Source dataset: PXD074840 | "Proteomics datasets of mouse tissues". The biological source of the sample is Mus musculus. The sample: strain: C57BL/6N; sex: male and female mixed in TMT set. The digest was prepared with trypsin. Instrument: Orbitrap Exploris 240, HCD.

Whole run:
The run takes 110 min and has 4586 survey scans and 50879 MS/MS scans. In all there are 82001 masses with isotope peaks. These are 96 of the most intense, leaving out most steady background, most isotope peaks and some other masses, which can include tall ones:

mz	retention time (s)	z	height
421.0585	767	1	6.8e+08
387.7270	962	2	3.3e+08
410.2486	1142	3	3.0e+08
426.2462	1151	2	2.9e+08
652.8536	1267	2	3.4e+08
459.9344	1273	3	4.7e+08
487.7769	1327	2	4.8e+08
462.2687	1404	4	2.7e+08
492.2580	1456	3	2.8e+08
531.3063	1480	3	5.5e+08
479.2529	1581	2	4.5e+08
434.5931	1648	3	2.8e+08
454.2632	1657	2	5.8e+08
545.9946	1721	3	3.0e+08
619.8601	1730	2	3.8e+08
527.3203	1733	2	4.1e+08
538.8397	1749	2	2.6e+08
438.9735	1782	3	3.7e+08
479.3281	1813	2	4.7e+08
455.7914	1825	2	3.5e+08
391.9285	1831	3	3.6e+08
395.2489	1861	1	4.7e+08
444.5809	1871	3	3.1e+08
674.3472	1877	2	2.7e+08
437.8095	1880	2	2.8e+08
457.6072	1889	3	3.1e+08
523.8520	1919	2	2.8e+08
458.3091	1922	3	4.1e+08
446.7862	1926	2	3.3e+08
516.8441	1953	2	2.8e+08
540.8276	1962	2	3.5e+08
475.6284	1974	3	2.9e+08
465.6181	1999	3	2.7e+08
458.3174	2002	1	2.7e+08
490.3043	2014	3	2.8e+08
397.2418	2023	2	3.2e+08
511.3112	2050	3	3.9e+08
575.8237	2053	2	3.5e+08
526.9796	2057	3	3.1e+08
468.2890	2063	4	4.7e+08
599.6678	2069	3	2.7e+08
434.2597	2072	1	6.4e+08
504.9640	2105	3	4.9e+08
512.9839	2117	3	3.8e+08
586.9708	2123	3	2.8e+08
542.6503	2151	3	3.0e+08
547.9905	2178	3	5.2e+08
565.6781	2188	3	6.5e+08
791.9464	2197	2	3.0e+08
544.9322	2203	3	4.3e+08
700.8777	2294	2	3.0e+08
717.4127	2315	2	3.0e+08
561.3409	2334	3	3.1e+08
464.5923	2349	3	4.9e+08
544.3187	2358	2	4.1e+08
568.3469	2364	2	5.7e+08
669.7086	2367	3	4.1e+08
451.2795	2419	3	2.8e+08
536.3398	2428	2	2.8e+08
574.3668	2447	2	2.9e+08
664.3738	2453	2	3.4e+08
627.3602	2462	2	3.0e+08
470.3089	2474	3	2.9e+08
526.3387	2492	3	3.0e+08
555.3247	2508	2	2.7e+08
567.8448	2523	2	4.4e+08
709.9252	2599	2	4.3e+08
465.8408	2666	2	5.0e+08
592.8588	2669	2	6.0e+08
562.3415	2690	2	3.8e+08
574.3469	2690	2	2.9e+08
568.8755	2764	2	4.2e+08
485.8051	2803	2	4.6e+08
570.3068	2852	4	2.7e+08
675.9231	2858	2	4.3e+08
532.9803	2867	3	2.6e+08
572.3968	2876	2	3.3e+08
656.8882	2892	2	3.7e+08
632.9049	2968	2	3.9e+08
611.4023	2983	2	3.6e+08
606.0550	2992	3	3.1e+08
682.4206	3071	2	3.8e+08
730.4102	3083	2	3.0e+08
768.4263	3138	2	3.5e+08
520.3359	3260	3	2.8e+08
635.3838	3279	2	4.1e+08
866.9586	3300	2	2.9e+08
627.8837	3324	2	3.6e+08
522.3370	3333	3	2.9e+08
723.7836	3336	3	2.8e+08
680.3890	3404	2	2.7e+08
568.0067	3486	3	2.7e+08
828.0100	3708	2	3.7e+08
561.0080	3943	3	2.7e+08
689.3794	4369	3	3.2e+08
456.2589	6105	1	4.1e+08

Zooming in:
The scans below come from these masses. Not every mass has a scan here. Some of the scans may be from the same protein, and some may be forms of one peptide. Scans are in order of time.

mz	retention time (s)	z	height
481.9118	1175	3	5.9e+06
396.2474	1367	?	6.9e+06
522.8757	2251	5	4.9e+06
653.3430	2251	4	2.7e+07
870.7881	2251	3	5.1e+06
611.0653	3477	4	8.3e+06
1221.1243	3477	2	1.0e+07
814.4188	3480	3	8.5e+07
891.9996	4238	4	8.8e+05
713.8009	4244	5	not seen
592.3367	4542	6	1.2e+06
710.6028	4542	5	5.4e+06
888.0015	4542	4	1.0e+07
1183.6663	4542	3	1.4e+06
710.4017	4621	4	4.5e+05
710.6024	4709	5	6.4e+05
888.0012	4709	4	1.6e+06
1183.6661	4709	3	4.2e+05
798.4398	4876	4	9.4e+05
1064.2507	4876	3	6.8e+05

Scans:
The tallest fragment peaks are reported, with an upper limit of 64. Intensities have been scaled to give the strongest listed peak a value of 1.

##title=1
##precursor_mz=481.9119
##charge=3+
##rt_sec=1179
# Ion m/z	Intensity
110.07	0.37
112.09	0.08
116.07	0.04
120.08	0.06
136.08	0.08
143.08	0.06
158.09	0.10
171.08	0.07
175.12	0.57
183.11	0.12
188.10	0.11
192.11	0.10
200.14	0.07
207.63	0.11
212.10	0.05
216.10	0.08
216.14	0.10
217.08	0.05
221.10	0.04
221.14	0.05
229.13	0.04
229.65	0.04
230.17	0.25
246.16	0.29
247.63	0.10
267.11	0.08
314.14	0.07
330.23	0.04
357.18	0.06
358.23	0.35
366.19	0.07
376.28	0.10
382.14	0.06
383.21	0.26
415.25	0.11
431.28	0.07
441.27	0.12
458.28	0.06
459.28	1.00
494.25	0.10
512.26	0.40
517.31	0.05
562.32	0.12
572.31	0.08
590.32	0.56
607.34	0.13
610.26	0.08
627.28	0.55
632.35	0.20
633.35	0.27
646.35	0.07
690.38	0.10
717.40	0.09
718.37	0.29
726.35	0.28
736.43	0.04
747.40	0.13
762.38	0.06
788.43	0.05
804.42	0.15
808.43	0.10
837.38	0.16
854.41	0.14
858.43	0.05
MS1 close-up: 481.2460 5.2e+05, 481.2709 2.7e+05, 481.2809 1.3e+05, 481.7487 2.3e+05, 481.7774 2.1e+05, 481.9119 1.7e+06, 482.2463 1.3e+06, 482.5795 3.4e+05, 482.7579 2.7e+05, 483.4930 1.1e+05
What each peak is: y_1+ +R = 175.12 | y_2+ +A = 246.16 | y_3+ +H = 383.21 | y_3++ = 192.11 | y_4+ +E = 512.26 | y_5+ +D = 627.28 | y_5++ = 314.14 | y_6+ +V = 726.35 | y_7+ +Q = 854.41 | b_1+ +(+229.16)-Q = 358.23 | b_2+ +T = 459.28 | b_3+ +M = 590.32 | b_4+ +Q = 718.37 | y_1-NH3+ = 158.09 | y_2-NH3+ = 229.13 | y_3-NH3+ = 366.19 | y_4-H2O+ = 494.25 | y_4-H2O++ = 247.63 | y_5-NH3+ = 610.26 | y_7-NH3+ = 837.38 | b_2-H2O+ = 441.27 | b_3-H2O+ = 572.31 | a_1+ = 330.23 | a_2+ = 431.28 | a_3+ = 562.32 | a_4+ = 690.38 | int. EH = 267.11 | int. DEH = 382.14 | imm. H = 110.07 | imm. R-NH3 = 112.09 | cleaved tag = 230.17
Proposed sequence: (+229.16)-QTMQVDEHAR
How sure: 99%
Also possible: nothing close
From: 3-ketoacyl-CoA thiolase, mitochondrial (Acaa2, Q8BWT1)

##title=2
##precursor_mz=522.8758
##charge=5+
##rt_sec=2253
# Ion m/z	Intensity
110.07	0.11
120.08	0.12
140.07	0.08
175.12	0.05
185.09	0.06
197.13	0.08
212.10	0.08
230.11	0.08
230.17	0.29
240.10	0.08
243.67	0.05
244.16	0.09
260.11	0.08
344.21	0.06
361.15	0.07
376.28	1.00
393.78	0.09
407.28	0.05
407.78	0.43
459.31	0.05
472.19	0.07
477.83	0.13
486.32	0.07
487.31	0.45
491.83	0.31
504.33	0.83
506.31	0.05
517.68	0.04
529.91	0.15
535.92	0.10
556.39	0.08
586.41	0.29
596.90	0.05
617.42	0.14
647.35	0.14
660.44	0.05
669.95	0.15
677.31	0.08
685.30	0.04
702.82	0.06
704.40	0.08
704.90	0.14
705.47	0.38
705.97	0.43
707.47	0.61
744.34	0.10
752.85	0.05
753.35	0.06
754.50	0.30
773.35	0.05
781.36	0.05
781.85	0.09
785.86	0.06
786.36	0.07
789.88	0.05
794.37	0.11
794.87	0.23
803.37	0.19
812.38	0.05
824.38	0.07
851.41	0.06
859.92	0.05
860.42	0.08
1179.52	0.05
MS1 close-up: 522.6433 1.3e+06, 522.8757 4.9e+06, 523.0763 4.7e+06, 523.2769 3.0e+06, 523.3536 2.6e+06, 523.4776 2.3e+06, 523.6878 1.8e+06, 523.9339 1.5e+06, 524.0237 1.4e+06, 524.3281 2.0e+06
What each peak is: y_1+ +K(+229.16) = 376.28 | y_2+ +Q = 504.33 | y_3+ +L = 617.42 | b_2+ +QT = 230.11 | b_3+ +M = 361.15 | b_14++ = 812.38 | y_2-H2O+ = 486.32 | y_2-NH3+ = 487.31 | y_2-NH3++ = 244.16 | b_2-H2O+ = 212.10 | b_4-NH3+ = 472.19 | b_6-H2O+ = 685.30 | b_10-NH3+ = 1179.52 | b_12-NH3++ = 702.82 | b_13-H2O++ = 752.85 | b_14-H2O++ = 803.37 | b_15-H2O++ = 859.92 | b_15-NH3++ = 860.42 | imm. H = 110.07 | cleaved tag = 230.17 | b_13-H2O++ 13C = 753.35
Proposed sequence: QTMQVDEHARPQTTLEQLQK(+229.16)
How sure: 90%
Also possible: nothing close
From: 3-ketoacyl-CoA thiolase, mitochondrial (Acaa2, Q8BWT1)

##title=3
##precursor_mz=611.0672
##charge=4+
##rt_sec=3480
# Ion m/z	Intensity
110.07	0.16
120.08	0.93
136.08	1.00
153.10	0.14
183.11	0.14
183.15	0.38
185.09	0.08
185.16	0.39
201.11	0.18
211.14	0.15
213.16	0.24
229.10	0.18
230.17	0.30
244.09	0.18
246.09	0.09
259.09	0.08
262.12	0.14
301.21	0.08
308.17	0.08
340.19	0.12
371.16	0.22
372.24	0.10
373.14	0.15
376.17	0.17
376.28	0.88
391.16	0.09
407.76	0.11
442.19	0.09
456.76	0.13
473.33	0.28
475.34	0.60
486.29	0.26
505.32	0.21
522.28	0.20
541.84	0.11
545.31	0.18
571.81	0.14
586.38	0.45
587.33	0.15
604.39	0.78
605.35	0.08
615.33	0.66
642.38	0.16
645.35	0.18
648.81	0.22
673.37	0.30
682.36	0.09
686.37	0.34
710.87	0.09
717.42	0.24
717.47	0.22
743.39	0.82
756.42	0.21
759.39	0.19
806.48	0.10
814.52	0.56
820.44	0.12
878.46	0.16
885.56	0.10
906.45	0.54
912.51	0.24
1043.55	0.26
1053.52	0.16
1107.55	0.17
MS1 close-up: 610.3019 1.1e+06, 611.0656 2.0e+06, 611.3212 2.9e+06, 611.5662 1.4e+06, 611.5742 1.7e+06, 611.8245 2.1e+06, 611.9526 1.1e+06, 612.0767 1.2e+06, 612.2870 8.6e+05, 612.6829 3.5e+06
What each peak is: y_1+ +K(+229.16) = 376.28 | y_2+ +V = 475.34 | y_3+ +E = 604.39 | y_4+ +I = 717.47 | y_5+ +P = 814.52 | y_5++ = 407.76 | y_6+ +A = 885.56 | b_1+ +(+229.16)-A = 301.21 | b_2+ +A = 372.24 | b_3+ +N = 486.29 | b_4+ +E = 615.33 | b_5+ +A = 686.37 | b_6+ +G = 743.39 | b_7+ +Y = 906.45 | b_8+ +F = 1053.52 | y_3-H2O+ = 586.38 | y_11-H2O++ = 759.39 | a_4+ = 587.33 | a_7+ = 878.46 | int. PI-CO = 183.15 | int. PI = 211.14 | int. NE = 244.09 | int. EE = 259.09 | int. FN = 262.12 | int. PIE = 340.19 | int. NEE = 373.14 | int. FNE = 391.16 | imm. F = 120.08 | imm. Y = 136.08 | cleaved tag = 230.17
Proposed sequence: (+229.16)-AANEAGYFNEEMAPIEVK(+229.16)
How sure: 99%
Also possible: nothing close
From: 3-ketoacyl-CoA thiolase, mitochondrial (Acaa2, Q8BWT1)

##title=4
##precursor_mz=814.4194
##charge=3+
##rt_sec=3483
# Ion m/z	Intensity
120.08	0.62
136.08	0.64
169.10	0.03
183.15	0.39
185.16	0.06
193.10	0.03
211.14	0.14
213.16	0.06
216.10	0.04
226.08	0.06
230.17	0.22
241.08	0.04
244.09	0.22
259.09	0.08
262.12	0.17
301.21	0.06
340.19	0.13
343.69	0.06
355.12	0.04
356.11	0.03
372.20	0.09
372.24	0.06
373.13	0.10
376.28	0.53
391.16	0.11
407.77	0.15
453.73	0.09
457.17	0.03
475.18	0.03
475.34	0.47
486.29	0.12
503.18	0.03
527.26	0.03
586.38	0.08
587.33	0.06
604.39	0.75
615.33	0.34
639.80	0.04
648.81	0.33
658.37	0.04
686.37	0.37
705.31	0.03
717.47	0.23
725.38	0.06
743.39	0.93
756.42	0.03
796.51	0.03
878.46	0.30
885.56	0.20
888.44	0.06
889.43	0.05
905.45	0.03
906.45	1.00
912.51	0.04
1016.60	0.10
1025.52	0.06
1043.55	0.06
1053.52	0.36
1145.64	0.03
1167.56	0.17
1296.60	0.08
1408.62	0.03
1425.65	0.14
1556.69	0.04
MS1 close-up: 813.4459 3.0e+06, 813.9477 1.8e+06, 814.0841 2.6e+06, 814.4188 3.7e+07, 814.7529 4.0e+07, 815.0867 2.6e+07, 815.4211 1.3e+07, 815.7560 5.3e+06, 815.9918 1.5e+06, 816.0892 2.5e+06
The same neutral mass as scan 3, in a different charge state and at about the same time. The peaks in common include that scan's b_7+, b_8+, y_1+, y_2+, y_3+, y_4+, y_5++ and y_6+.
What each peak is: y_1+ +K(+229.16) = 376.28 | y_2+ +V = 475.34 | y_3+ +E = 604.39 | y_4+ +I = 717.47 | y_5++ +P = 407.77 | y_6+ +A = 885.56 | y_7+ +M = 1016.60 | y_8+ +E = 1145.64 | b_1+ +(+229.16)-A = 301.21 | b_2+ +A = 372.24 | b_3+ +N = 486.29 | b_4+ +E = 615.33 | b_5+ +A = 686.37 | b_6+ +G = 743.39 | b_7+ +Y = 906.45 | b_8+ +F = 1053.52 | b_9+ +N = 1167.56 | b_10+ +E = 1296.60 | b_11+ +E = 1425.65 | b_12+ +M = 1556.69 | y_3-H2O+ = 586.38 | y_5-H2O+ = 796.51 | y_14-NH3++ = 905.45 | b_6-H2O+ = 725.38 | b_7-H2O+ = 888.44 | b_11-NH3+ = 1408.62 | a_4+ = 587.33 | a_5+ = 658.37 | a_7+ = 878.46 | a_8+ = 1025.52 | int. AP = 169.10 | int. PI-CO = 183.15 | int. PI = 211.14 | int. NE-CO = 216.10 | int. NE-H2O = 226.08 | int. EE-H2O = 241.08 | int. NE = 244.09 | int. EE = 259.09 | int. FN = 262.12 | int. PIE = 340.19 | int. NEE-H2O = 355.12 | int. NEE = 373.13 | int. FNE = 391.16 | imm. F = 120.08 | imm. Y = 136.08 | cleaved tag = 230.17
Proposed sequence: (+229.16)-AANEAGYFNEEMAPIEVK(+229.16)
How sure: 99%
Also possible: nothing close
From: 3-ketoacyl-CoA thiolase, mitochondrial (Acaa2, Q8BWT1)

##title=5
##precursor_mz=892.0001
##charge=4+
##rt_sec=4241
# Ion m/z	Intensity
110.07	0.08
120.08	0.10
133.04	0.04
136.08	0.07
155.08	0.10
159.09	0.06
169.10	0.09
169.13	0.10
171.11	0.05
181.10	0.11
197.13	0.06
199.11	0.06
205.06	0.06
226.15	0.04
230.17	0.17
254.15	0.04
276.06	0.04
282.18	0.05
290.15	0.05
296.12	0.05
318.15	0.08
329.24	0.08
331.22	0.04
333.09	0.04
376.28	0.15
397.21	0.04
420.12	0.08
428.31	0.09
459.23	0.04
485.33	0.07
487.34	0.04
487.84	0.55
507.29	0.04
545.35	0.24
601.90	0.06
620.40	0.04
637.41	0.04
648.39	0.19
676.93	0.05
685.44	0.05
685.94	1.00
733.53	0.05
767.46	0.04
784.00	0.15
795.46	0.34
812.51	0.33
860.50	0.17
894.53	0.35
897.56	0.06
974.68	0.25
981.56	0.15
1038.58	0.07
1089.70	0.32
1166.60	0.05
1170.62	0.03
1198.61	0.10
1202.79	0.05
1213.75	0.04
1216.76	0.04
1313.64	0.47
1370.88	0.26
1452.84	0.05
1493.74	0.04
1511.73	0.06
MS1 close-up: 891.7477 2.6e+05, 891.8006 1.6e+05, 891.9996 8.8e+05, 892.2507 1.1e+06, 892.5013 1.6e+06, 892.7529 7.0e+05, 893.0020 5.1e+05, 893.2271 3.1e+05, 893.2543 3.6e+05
What each peak is: y_1+ +K(+229.16) = 376.28 | y_2+ +K(+229.16) = 733.53 | y_5+ +GAL = 974.68 | y_5++ = 487.84 | y_6+ +N(+0.98) = 1089.70 | y_6++ = 545.35 | y_7+ +I = 1202.79 | y_7++ = 601.90 | y_8++ +A = 637.41 | y_9+ +P = 1370.88 | y_9++ = 685.94 | y_11++ +PV = 784.00 | y_12++ +G = 812.51 | y_14++ +GI = 897.56 | b_1+ +(+229.16)-V = 329.24 | b_2+ +V = 428.31 | b_3+ +G = 485.33 | b_4+ +Y = 648.39 | b_5+ +F = 795.46 | b_6+ +V = 894.53 | b_7+ +S = 981.56 | b_8+ +G = 1038.58 | b_9+ +C(+57.02) = 1198.61 | b_10+ +D = 1313.64 | b_12+ +PT = 1511.73 | b_12-H2O+ = 1493.74 | a_4+ = 620.40 | a_5+ = 767.46 | a_9+ = 1170.62 | int. GP = 155.08 | int. PA = 169.10 | int. PV-CO = 169.13 | int. GI = 171.11 | int. PT-H2O = 181.10 | int. PV = 197.13 | int. PT = 199.11 | int. M(+15.99)G = 205.06 | int. GPV = 254.15 | int. C(+57.02)D = 276.06 | int. PAI = 282.18 | int. IM(+15.99)G = 318.15 | int. GC(+57.02)D = 333.09 | int. PAIN(+0.98) = 397.21 | int. SGC(+57.02)D = 420.12 | int. PTIM(+15.99) = 459.23 | imm. F = 120.08 | imm. C(cam) = 133.04 | imm. Y = 136.08 | cleaved tag = 230.17
Proposed sequence: (+229.16)-VVGYFVSGC(+57.02)DPTIM(+15.99)GIGPVPAIN(+0.98)GALK(+229.16)K(+229.16)
How sure: 98%
Also possible: nothing close
From: 3-ketoacyl-CoA thiolase, mitochondrial (Acaa2, Q8BWT1)

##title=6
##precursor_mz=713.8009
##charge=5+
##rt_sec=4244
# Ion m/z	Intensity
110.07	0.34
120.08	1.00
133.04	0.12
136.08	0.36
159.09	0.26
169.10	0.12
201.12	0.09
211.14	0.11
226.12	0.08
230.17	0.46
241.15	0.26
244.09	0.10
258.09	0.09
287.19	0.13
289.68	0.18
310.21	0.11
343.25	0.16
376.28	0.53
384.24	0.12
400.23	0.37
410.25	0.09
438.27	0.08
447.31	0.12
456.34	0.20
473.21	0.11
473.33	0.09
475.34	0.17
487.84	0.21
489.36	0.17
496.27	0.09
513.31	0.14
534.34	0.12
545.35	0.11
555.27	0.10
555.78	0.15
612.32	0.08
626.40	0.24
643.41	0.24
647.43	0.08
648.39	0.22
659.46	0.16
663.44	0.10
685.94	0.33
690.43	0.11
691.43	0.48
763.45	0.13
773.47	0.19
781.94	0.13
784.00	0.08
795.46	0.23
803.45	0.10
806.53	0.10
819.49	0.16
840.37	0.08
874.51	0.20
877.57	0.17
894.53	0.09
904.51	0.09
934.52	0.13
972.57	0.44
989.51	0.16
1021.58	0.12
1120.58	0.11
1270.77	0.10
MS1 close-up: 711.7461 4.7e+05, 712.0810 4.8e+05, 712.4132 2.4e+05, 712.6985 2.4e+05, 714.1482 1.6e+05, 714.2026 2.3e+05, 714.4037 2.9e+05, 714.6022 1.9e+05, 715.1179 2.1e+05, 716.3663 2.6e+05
The same neutral mass as scan 5, in a different charge state and at about the same time. Recurring here: that scan's b_4+, b_5+, b_6+, y_1+, y_5++, y_6++, y_9++ and y_11++.
What each peak is: y_1+ +K(+229.16) = 376.28 | y_5++ = 487.84 | y_6++ +N(+0.98) = 545.35 | y_9++ +PAI = 685.94 | y_11++ +PV = 784.00 | b_4+ = 648.39 | b_5+ +F = 795.46 | b_6+ +V = 894.53 | int. N(+0.98)GA = 244.09 | imm. F = 120.08 | imm. C(cam) = 133.04 | imm. Y = 136.08 | cleaved tag = 230.17
Proposed sequence: (+229.16)-VVGYFVSGC(+57.02)DPTIM(+15.99)GIGPVPAIN(+0.98)GALK(+229.16)K(+229.16)
How sure: 85%
Also possible: nothing close
From: 3-ketoacyl-CoA thiolase, mitochondrial (Acaa2, Q8BWT1)

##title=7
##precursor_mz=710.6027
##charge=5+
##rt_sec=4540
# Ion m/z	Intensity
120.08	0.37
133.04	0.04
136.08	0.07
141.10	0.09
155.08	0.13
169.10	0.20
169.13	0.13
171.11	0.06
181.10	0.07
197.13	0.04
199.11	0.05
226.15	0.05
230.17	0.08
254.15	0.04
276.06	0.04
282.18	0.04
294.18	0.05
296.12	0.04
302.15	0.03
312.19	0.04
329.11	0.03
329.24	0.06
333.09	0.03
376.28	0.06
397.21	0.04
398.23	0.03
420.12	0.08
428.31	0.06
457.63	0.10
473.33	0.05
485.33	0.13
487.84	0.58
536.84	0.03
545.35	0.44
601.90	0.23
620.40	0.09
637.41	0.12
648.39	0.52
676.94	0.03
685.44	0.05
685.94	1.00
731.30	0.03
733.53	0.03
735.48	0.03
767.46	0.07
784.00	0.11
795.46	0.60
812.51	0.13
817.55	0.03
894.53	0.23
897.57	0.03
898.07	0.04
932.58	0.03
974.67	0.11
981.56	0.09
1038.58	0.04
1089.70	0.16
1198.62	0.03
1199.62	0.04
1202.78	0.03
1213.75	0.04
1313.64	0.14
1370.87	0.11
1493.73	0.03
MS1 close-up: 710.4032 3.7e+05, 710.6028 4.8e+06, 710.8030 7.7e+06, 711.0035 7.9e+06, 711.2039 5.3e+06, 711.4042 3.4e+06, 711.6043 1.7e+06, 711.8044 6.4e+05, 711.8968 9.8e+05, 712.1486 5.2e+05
Compared with scan 6, the neutral mass is about 15.99 Da lighter. Recurring here: that scan's b_4+, b_5+, b_6+, y_1+, y_5++, y_6++, y_9++ and y_11++.
What each peak is: y_1+ +K(+229.16) = 376.28 | y_2+ +K(+229.16) = 733.53 | y_5+ +GAL = 974.67 | y_5++ = 487.84 | y_6+ +N(+0.98) = 1089.70 | y_6++ = 545.35 | y_7+ +I = 1202.78 | y_7++ = 601.90 | y_8++ +A = 637.41 | y_9+ +P = 1370.87 | y_9++ = 685.94 | y_9+++ = 457.63 | y_10++ +V = 735.48 | y_11++ +P = 784.00 | y_12++ +G = 812.51 | y_14++ +GI = 897.57 | b_1+ +(+229.16)-V = 329.24 | b_2+ +V = 428.31 | b_3+ +G = 485.33 | b_4+ +Y = 648.39 | b_5+ +F = 795.46 | b_6+ +V = 894.53 | b_7+ +S = 981.56 | b_8+ +G = 1038.58 | b_9+ +C(+57.02) = 1198.62 | b_10+ +D = 1313.64 | y_6-NH3++ = 536.84 | b_12-H2O+ = 1493.73 | a_4+ = 620.40 | a_5+ = 767.46 | int. PA-CO = 141.10 | int. GP = 155.08 | int. PA = 169.10 | int. PV-CO = 169.13 | int. GI = 171.11 | int. PT-H2O = 181.10 | int. PV = 197.13 | int. PT = 199.11 | int. GPV = 254.15 | int. C(+57.02)D = 276.06 | int. PAI = 282.18 | int. PVP = 294.18 | int. IMG = 302.15 | int. PTI = 312.19 | int. GC(+57.02)D = 333.09 | int. PAIN(+0.98) = 397.21 | int. SGC(+57.02)D = 420.12 | imm. F = 120.08 | imm. C(cam) = 133.04 | imm. Y = 136.08 | cleaved tag = 230.17 | y_14++ 13C = 898.07 | b_9+ 13C = 1199.62
Proposed sequence: (+229.16)-VVGYFVSGC(+57.02)DPTIMGIGPVPAIN(+0.98)GALK(+229.16)K(+229.16)
How sure: 99%
Also possible: nothing close
From: 3-ketoacyl-CoA thiolase, mitochondrial (Acaa2, Q8BWT1)

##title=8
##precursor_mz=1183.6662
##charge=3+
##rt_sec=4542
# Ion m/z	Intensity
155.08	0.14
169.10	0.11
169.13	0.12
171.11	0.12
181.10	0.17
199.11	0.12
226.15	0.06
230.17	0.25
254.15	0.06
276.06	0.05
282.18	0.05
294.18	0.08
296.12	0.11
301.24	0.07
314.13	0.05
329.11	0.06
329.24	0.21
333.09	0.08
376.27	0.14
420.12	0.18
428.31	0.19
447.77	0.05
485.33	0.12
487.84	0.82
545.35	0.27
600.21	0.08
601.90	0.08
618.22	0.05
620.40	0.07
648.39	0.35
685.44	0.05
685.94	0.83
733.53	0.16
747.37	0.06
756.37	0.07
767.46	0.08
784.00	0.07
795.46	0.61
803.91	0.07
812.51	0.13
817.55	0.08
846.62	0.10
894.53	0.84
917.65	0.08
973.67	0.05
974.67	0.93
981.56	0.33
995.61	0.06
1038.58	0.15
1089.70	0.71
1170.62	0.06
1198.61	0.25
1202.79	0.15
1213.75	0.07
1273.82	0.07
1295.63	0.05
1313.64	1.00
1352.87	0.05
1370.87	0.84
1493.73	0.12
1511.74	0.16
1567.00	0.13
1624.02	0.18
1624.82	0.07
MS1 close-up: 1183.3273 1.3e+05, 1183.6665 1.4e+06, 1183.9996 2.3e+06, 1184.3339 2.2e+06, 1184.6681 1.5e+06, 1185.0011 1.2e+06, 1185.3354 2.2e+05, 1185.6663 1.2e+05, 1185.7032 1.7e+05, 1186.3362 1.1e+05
Same neutral mass as scan 7, at another charge and at about the same time. The peaks in common include that scan's y_6+, y_6++, y_7+, y_7++, y_9+, y_9++, y_11++ and y_12++.
What each peak is: y_1+ +K(+229.16) = 376.27 | y_2+ +K(+229.16) = 733.53 | y_3+ +L = 846.62 | y_4+ +A = 917.65 | y_5+ +G = 974.67 | y_5++ = 487.84 | y_6+ +N(+0.98) = 1089.70 | y_6++ = 545.35 | y_7+ +I = 1202.79 | y_7++ = 601.90 | y_8+ +A = 1273.82 | y_9+ +P = 1370.87 | y_9++ = 685.94 | y_11+ +PV = 1567.00 | y_11++ = 784.00 | y_12+ +G = 1624.02 | y_12++ = 812.51 | b_1+ +(+229.16)-V = 329.24 | b_2+ +V = 428.31 | b_3+ +G = 485.33 | b_4+ +Y = 648.39 | b_5+ +F = 795.46 | b_6+ +V = 894.53 | b_7+ +S = 981.56 | b_8+ +G = 1038.58 | b_9+ +C(+57.02) = 1198.61 | b_10+ +D = 1313.64 | b_12+ +PT = 1511.74 | b_13+ +I = 1624.82 | b_10-H2O+ = 1295.63 | b_12-H2O+ = 1493.73 | a_1+ = 301.24 | a_4+ = 620.40 | a_5+ = 767.46 | a_9+ = 1170.62 | int. GP = 155.08 | int. PA = 169.10 | int. GI = 171.11 | int. PT-H2O = 181.10 | int. PT = 199.11 | int. GPV = 254.15 | int. C(+57.02)D = 276.06 | int. PAI = 282.18 | int. PVP = 294.18 | int. DPT-H2O = 296.12 | int. DPT = 314.13 | int. GC(+57.02)D = 333.09 | int. SGC(+57.02)D = 420.12 | cleaved tag = 230.17
Proposed sequence: (+229.16)-VVGYFVSGC(+57.02)DPTIMGIGPVPAIN(+0.98)GALK(+229.16)K(+229.16)
How sure: 99%
Also possible: nothing close
From: 3-ketoacyl-CoA thiolase, mitochondrial (Acaa2, Q8BWT1)

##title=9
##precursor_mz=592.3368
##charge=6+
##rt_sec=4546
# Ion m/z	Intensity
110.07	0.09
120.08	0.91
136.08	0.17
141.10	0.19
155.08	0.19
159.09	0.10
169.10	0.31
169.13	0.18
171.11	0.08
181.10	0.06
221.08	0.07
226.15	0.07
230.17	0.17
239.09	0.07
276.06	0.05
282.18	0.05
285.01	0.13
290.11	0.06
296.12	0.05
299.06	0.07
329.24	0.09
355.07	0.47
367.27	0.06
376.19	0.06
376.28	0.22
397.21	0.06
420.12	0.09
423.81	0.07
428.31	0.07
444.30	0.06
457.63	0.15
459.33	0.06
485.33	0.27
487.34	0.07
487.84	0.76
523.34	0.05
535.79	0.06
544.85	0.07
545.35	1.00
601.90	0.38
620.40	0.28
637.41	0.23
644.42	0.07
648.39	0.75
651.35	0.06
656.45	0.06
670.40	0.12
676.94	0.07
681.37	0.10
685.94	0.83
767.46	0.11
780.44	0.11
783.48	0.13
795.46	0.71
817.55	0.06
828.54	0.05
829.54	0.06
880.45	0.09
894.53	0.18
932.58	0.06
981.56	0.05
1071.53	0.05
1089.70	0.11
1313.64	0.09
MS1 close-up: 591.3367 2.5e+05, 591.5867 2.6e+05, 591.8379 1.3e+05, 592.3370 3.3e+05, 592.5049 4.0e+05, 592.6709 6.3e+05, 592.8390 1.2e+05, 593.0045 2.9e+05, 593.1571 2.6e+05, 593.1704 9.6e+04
Same neutral mass as scan 7, at another charge and at about the same time. The peaks in common include scan 7's y_1+, y_5++, y_6+, y_6++, y_7++, y_8++, y_9++ and y_9+++.
What each peak is: y_1+ +K(+229.16) = 376.28 | y_2++ +K(+229.16) = 367.27 | y_3++ +L = 423.81 | y_4++ +A = 459.33 | y_5++ +G = 487.84 | y_6+ +N(+0.98) = 1089.70 | y_6++ = 545.35 | y_7++ +I = 601.90 | y_8++ +A = 637.41 | y_9++ +P = 685.94 | y_9+++ = 457.63 | b_1+ +(+229.16)-V = 329.24 | b_2+ +V = 428.31 | b_3+ +G = 485.33 | b_4+ +Y = 648.39 | b_5+ +F = 795.46 | b_6+ +V = 894.53 | b_7+ +S = 981.56 | b_10+ +GC(+57.02)D = 1313.64 | a_4+ = 620.40 | a_5+ = 767.46 | int. PA-CO = 141.10 | int. GP = 155.08 | int. PA = 169.10 | int. GI = 171.11 | int. C(+57.02)D = 276.06 | int. PAI = 282.18 | int. PAIN(+0.98) = 397.21 | int. SGC(+57.02)D = 420.12 | imm. F = 120.08 | imm. Y = 136.08 | cleaved tag = 230.17
Proposed sequence: (+229.16)-VVGYFVSGC(+57.02)DPTIMGIGPVPAIN(+0.98)GALK(+229.16)K(+229.16)
How sure: 98%
Also possible: nothing close
From: 3-ketoacyl-CoA thiolase, mitochondrial (Acaa2, Q8BWT1)

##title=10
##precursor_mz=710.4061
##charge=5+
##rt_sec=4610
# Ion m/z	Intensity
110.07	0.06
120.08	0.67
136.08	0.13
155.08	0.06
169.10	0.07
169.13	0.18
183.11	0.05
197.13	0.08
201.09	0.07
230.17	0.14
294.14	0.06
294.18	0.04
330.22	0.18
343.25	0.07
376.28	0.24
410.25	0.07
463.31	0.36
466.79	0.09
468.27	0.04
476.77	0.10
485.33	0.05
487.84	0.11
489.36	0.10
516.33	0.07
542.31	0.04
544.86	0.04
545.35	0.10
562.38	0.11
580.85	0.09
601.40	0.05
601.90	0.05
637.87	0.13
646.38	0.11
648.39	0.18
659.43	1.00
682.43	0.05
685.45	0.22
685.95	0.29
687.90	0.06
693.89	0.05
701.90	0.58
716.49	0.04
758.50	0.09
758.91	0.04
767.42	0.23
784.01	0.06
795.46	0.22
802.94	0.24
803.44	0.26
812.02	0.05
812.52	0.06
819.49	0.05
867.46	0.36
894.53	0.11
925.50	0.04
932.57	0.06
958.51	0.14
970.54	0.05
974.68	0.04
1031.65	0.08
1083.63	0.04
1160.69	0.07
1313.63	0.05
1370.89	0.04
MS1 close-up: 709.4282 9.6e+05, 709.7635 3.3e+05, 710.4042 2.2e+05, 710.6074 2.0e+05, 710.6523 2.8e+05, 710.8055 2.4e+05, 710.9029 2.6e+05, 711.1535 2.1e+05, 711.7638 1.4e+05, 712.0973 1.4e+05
Relative to scan 8, the neutral mass is about 0.98 Da lighter. Recurring here: scan 8's b_3+, b_4+, b_5+, b_6+, b_10+, y_1+, y_5+ and y_5++. Shifted by that mass, divided by the ion's charge: that scan's y_6++ to 544.86, y_7++ to 601.40, y_9++ to 685.45, y_12++ to 812.02.
What each peak is: y_1+ +K(+229.16) = 376.28 | y_5+ = 974.68 | y_5++ = 487.84 | y_6++ +N = 544.86 | y_7++ +I = 601.40 | y_9++ +PA = 685.45 | y_12++ +GPV = 812.02 | b_3+ +(+229.16)-VVG = 485.33 | b_4+ +Y = 648.39 | b_5+ +F = 795.46 | b_6+ +V = 894.53 | b_10+ = 1313.63 | int. PVP = 294.18 | imm. F = 120.08 | imm. Y = 136.08 | cleaved tag = 230.17 | y_9++ 13C = 685.95 | y_12++ 13C = 812.52
Proposed sequence: (+229.16)-VVGYFVSGC(+57.02)DPTIMGIGPVPAINGALK(+229.16)K(+229.16)
How sure: 90%
Also possible: nothing close
From: 3-ketoacyl-CoA thiolase, mitochondrial (Acaa2, Q8BWT1)
Likely also present: (+229.16)-LPLEHLVENQMAEVTFVPVSK(+229.16) [z=4] - y_2+ = 463.31 | y_3+ = 562.38 | y_4+ = 659.43 | b_4+ = 682.43 | y_5+ = 758.50 | b_5+ = 819.49 | b_6+ = 932.57 | b_7+ = 1031.65 | b_8+ = 1160.69

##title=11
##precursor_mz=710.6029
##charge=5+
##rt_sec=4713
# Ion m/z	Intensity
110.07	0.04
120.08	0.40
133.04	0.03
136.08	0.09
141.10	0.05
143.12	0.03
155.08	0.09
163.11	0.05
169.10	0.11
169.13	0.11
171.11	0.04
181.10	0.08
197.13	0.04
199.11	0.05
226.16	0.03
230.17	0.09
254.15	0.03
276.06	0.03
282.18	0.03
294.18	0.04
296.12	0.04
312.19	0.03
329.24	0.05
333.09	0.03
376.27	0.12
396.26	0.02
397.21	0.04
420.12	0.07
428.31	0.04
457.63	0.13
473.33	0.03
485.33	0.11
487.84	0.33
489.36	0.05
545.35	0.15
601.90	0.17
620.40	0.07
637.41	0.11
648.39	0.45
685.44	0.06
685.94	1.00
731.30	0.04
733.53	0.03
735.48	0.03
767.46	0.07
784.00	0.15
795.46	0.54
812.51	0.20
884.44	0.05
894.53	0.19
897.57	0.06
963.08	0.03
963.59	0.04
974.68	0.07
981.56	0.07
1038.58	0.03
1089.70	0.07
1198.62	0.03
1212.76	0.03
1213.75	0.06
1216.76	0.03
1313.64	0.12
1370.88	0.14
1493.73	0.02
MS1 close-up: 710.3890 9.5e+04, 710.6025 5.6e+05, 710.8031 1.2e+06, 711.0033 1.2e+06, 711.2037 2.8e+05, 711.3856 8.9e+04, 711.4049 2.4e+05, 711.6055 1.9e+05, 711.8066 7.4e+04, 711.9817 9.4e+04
Same neutral mass as scan 9, in a different charge state, but 3 min later. Shared peaks include that scan's y_1+, y_5++, y_6+, y_6++, y_7++, y_8++, y_9++ and y_9+++.
What each peak is: y_1+ +K(+229.16) = 376.27 | y_2+ +K(+229.16) = 733.53 | y_5+ +GAL = 974.68 | y_5++ = 487.84 | y_6+ +N(+0.98) = 1089.70 | y_6++ = 545.35 | y_7++ +I = 601.90 | y_8++ +A = 637.41 | y_9+ +P = 1370.88 | y_9++ = 685.94 | y_9+++ = 457.63 | y_10++ +V = 735.48 | y_11++ +P = 784.00 | y_12++ +G = 812.51 | y_14++ +GI = 897.57 | y_15++ +M = 963.08 | b_1+ +(+229.16)-V = 329.24 | b_2+ +V = 428.31 | b_3+ +G = 485.33 | b_4+ +Y = 648.39 | b_5+ +F = 795.46 | b_6+ +V = 894.53 | b_7+ +S = 981.56 | b_8+ +G = 1038.58 | b_9+ +C(+57.02) = 1198.62 | b_10+ +D = 1313.64 | b_12-H2O+ = 1493.73 | a_4+ = 620.40 | a_5+ = 767.46 | int. PA-CO = 141.10 | int. GI-CO = 143.12 | int. GP = 155.08 | int. PA = 169.10 | int. PV-CO = 169.13 | int. GI = 171.11 | int. PT-H2O = 181.10 | int. PV = 197.13 | int. PT = 199.11 | int. GPV = 254.15 | int. C(+57.02)D = 276.06 | int. PAI = 282.18 | int. PVP = 294.18 | int. PTI = 312.19 | int. GC(+57.02)D = 333.09 | int. PAIN(+0.98) = 397.21 | int. SGC(+57.02)D = 420.12 | imm. F = 120.08 | imm. C(cam) = 133.04 | imm. Y = 136.08 | cleaved tag = 230.17 | y_15++ 13C = 963.59
Proposed sequence: (+229.16)-VVGYFVSGC(+57.02)DPTIMGIGPVPAIN(+0.98)GALK(+229.16)K(+229.16)
How sure: 99%
Also possible: nothing close
From: 3-ketoacyl-CoA thiolase, mitochondrial (Acaa2, Q8BWT1)

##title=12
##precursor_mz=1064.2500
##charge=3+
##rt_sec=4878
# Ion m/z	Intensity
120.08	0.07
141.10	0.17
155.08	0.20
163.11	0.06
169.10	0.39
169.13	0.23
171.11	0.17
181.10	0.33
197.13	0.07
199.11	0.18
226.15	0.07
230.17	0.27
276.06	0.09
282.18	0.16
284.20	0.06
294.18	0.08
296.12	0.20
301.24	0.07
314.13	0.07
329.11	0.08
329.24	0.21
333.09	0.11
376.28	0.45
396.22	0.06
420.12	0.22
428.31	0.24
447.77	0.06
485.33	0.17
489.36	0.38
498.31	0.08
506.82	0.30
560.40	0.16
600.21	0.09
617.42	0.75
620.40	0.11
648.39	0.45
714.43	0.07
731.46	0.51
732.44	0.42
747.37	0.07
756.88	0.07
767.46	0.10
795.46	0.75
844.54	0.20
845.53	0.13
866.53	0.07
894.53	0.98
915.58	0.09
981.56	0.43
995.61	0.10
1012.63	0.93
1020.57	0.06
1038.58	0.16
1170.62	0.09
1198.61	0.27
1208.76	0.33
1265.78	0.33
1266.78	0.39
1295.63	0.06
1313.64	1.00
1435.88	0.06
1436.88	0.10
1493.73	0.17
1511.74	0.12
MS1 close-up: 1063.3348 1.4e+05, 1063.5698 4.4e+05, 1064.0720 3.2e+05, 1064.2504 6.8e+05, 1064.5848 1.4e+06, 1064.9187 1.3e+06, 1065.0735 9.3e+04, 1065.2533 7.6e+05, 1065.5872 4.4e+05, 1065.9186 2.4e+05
Compared with scan 10, this peptide measures about 357.27 Da lighter. Shared peaks include scan 10's b_3+, b_4+, b_5+, b_6+, b_10+ and y_1+. Shifted by that mass, divided by the ion's charge: that scan's y_5+ to 617.42 (y_4+ here), y_9++ to 506.82 (y_8++ here).
What each peak is: y_1+ +K(+229.16) = 376.28 | y_2+ +L = 489.36 | y_3+ +A = 560.40 | y_4+ +G = 617.42 | y_5+ +N = 731.46 | y_6+ +I = 844.54 | y_7+ +A = 915.58 | y_8+ +P = 1012.63 | y_8++ = 506.82 | y_10+ +PV = 1208.76 | y_11+ +G = 1265.78 | y_13+ +GI = 1435.88 | b_1+ +(+229.16)-V = 329.24 | b_2+ +V = 428.31 | b_3+ +G = 485.33 | b_4+ +Y = 648.39 | b_5+ +F = 795.46 | b_6+ +V = 894.53 | b_7+ +S = 981.56 | b_8+ +G = 1038.58 | b_9+ +C(+57.02) = 1198.61 | b_10+ +D = 1313.64 | b_12+ +PT = 1511.74 | y_5-NH3+ = 714.43 | y_8-NH3+ = 995.61 | y_8-NH3++ = 498.31 | b_8-H2O+ = 1020.57 | b_10-H2O+ = 1295.63 | b_12-H2O+ = 1493.73 | a_1+ = 301.24 | a_4+ = 620.40 | a_5+ = 767.46 | a_6+ = 866.53 | a_9+ = 1170.62 | int. PA-CO = 141.10 | int. GP = 155.08 | int. PA = 169.10 | int. PV-CO = 169.13 | int. GI = 171.11 | int. PT-H2O = 181.10 | int. PV = 197.13 | int. PT = 199.11 | int. C(+57.02)D = 276.06 | int. PAI = 282.18 | int. PVP = 294.18 | int. DPT-H2O = 296.12 | int. DPT = 314.13 | int. GC(+57.02)D = 333.09 | int. PAIN = 396.22 | int. SGC(+57.02)D = 420.12 | imm. F = 120.08 | cleaved tag = 230.17 | y_11+ 13C = 1266.78 | y_13+ 13C = 1436.88
Proposed sequence: (+229.16)-VVGYFVSGC(+57.02)DPTIMGIGPVPAINGALK(+229.16)
How sure: 99%
Also possible: nothing close
From: 3-ketoacyl-CoA thiolase, mitochondrial (Acaa2, Q8BWT1)

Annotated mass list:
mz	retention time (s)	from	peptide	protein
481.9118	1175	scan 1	(+229.16)-QTMQVDEHAR	Acaa2
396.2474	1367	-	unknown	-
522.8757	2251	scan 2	QTMQVDEHARPQTTLEQLQK(+229.16)	Acaa2
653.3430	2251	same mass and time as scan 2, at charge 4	QTMQVDEHARPQTTLEQLQK(+229.16)	Acaa2
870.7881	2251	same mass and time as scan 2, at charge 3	QTMQVDEHARPQTTLEQLQK(+229.16)	Acaa2
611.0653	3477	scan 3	(+229.16)-AANEAGYFNEEMAPIEVK(+229.16)	Acaa2
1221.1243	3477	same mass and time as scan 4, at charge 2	(+229.16)-AANEAGYFNEEMAPIEVK(+229.16)	Acaa2
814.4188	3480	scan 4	(+229.16)-AANEAGYFNEEMAPIEVK(+229.16)	Acaa2
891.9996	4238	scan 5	(+229.16)-VVGYFVSGC(+57.02)DPTIM(+15.99)GIGPVPAIN(+0.98)GALK(+229.16)K(+229.16)	Acaa2
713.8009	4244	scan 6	(+229.16)-VVGYFVSGC(+57.02)DPTIM(+15.99)GIGPVPAIN(+0.98)GALK(+229.16)K(+229.16)	Acaa2
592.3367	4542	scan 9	(+229.16)-VVGYFVSGC(+57.02)DPTIMGIGPVPAIN(+0.98)GALK(+229.16)K(+229.16)	Acaa2
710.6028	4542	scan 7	(+229.16)-VVGYFVSGC(+57.02)DPTIMGIGPVPAIN(+0.98)GALK(+229.16)K(+229.16)	Acaa2
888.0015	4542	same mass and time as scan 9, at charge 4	(+229.16)-VVGYFVSGC(+57.02)DPTIMGIGPVPAIN(+0.98)GALK(+229.16)K(+229.16)	Acaa2
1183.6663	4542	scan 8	(+229.16)-VVGYFVSGC(+57.02)DPTIMGIGPVPAIN(+0.98)GALK(+229.16)K(+229.16)	Acaa2
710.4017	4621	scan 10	(+229.16)-VVGYFVSGC(+57.02)DPTIMGIGPVPAINGALK(+229.16)K(+229.16)	Acaa2
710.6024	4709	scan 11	(+229.16)-VVGYFVSGC(+57.02)DPTIMGIGPVPAIN(+0.98)GALK(+229.16)K(+229.16)	Acaa2
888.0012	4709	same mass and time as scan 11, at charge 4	(+229.16)-VVGYFVSGC(+57.02)DPTIMGIGPVPAIN(+0.98)GALK(+229.16)K(+229.16)	Acaa2
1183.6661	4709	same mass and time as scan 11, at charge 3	(+229.16)-VVGYFVSGC(+57.02)DPTIMGIGPVPAIN(+0.98)GALK(+229.16)K(+229.16)	Acaa2
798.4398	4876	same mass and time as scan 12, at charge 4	(+229.16)-VVGYFVSGC(+57.02)DPTIMGIGPVPAINGALK(+229.16)	Acaa2
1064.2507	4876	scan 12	(+229.16)-VVGYFVSGC(+57.02)DPTIMGIGPVPAINGALK(+229.16)	Acaa2

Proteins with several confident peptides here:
- Scans 1, 2, 3, 4, 5, 6, 7, 8, 9, 10, 11 and 12: 5 peptides of 3-ketoacyl-CoA thiolase, mitochondrial (Acaa2, Q8BWT1). These scans cover residues 192-209, 215-234 and 279-306 of its 397 residues.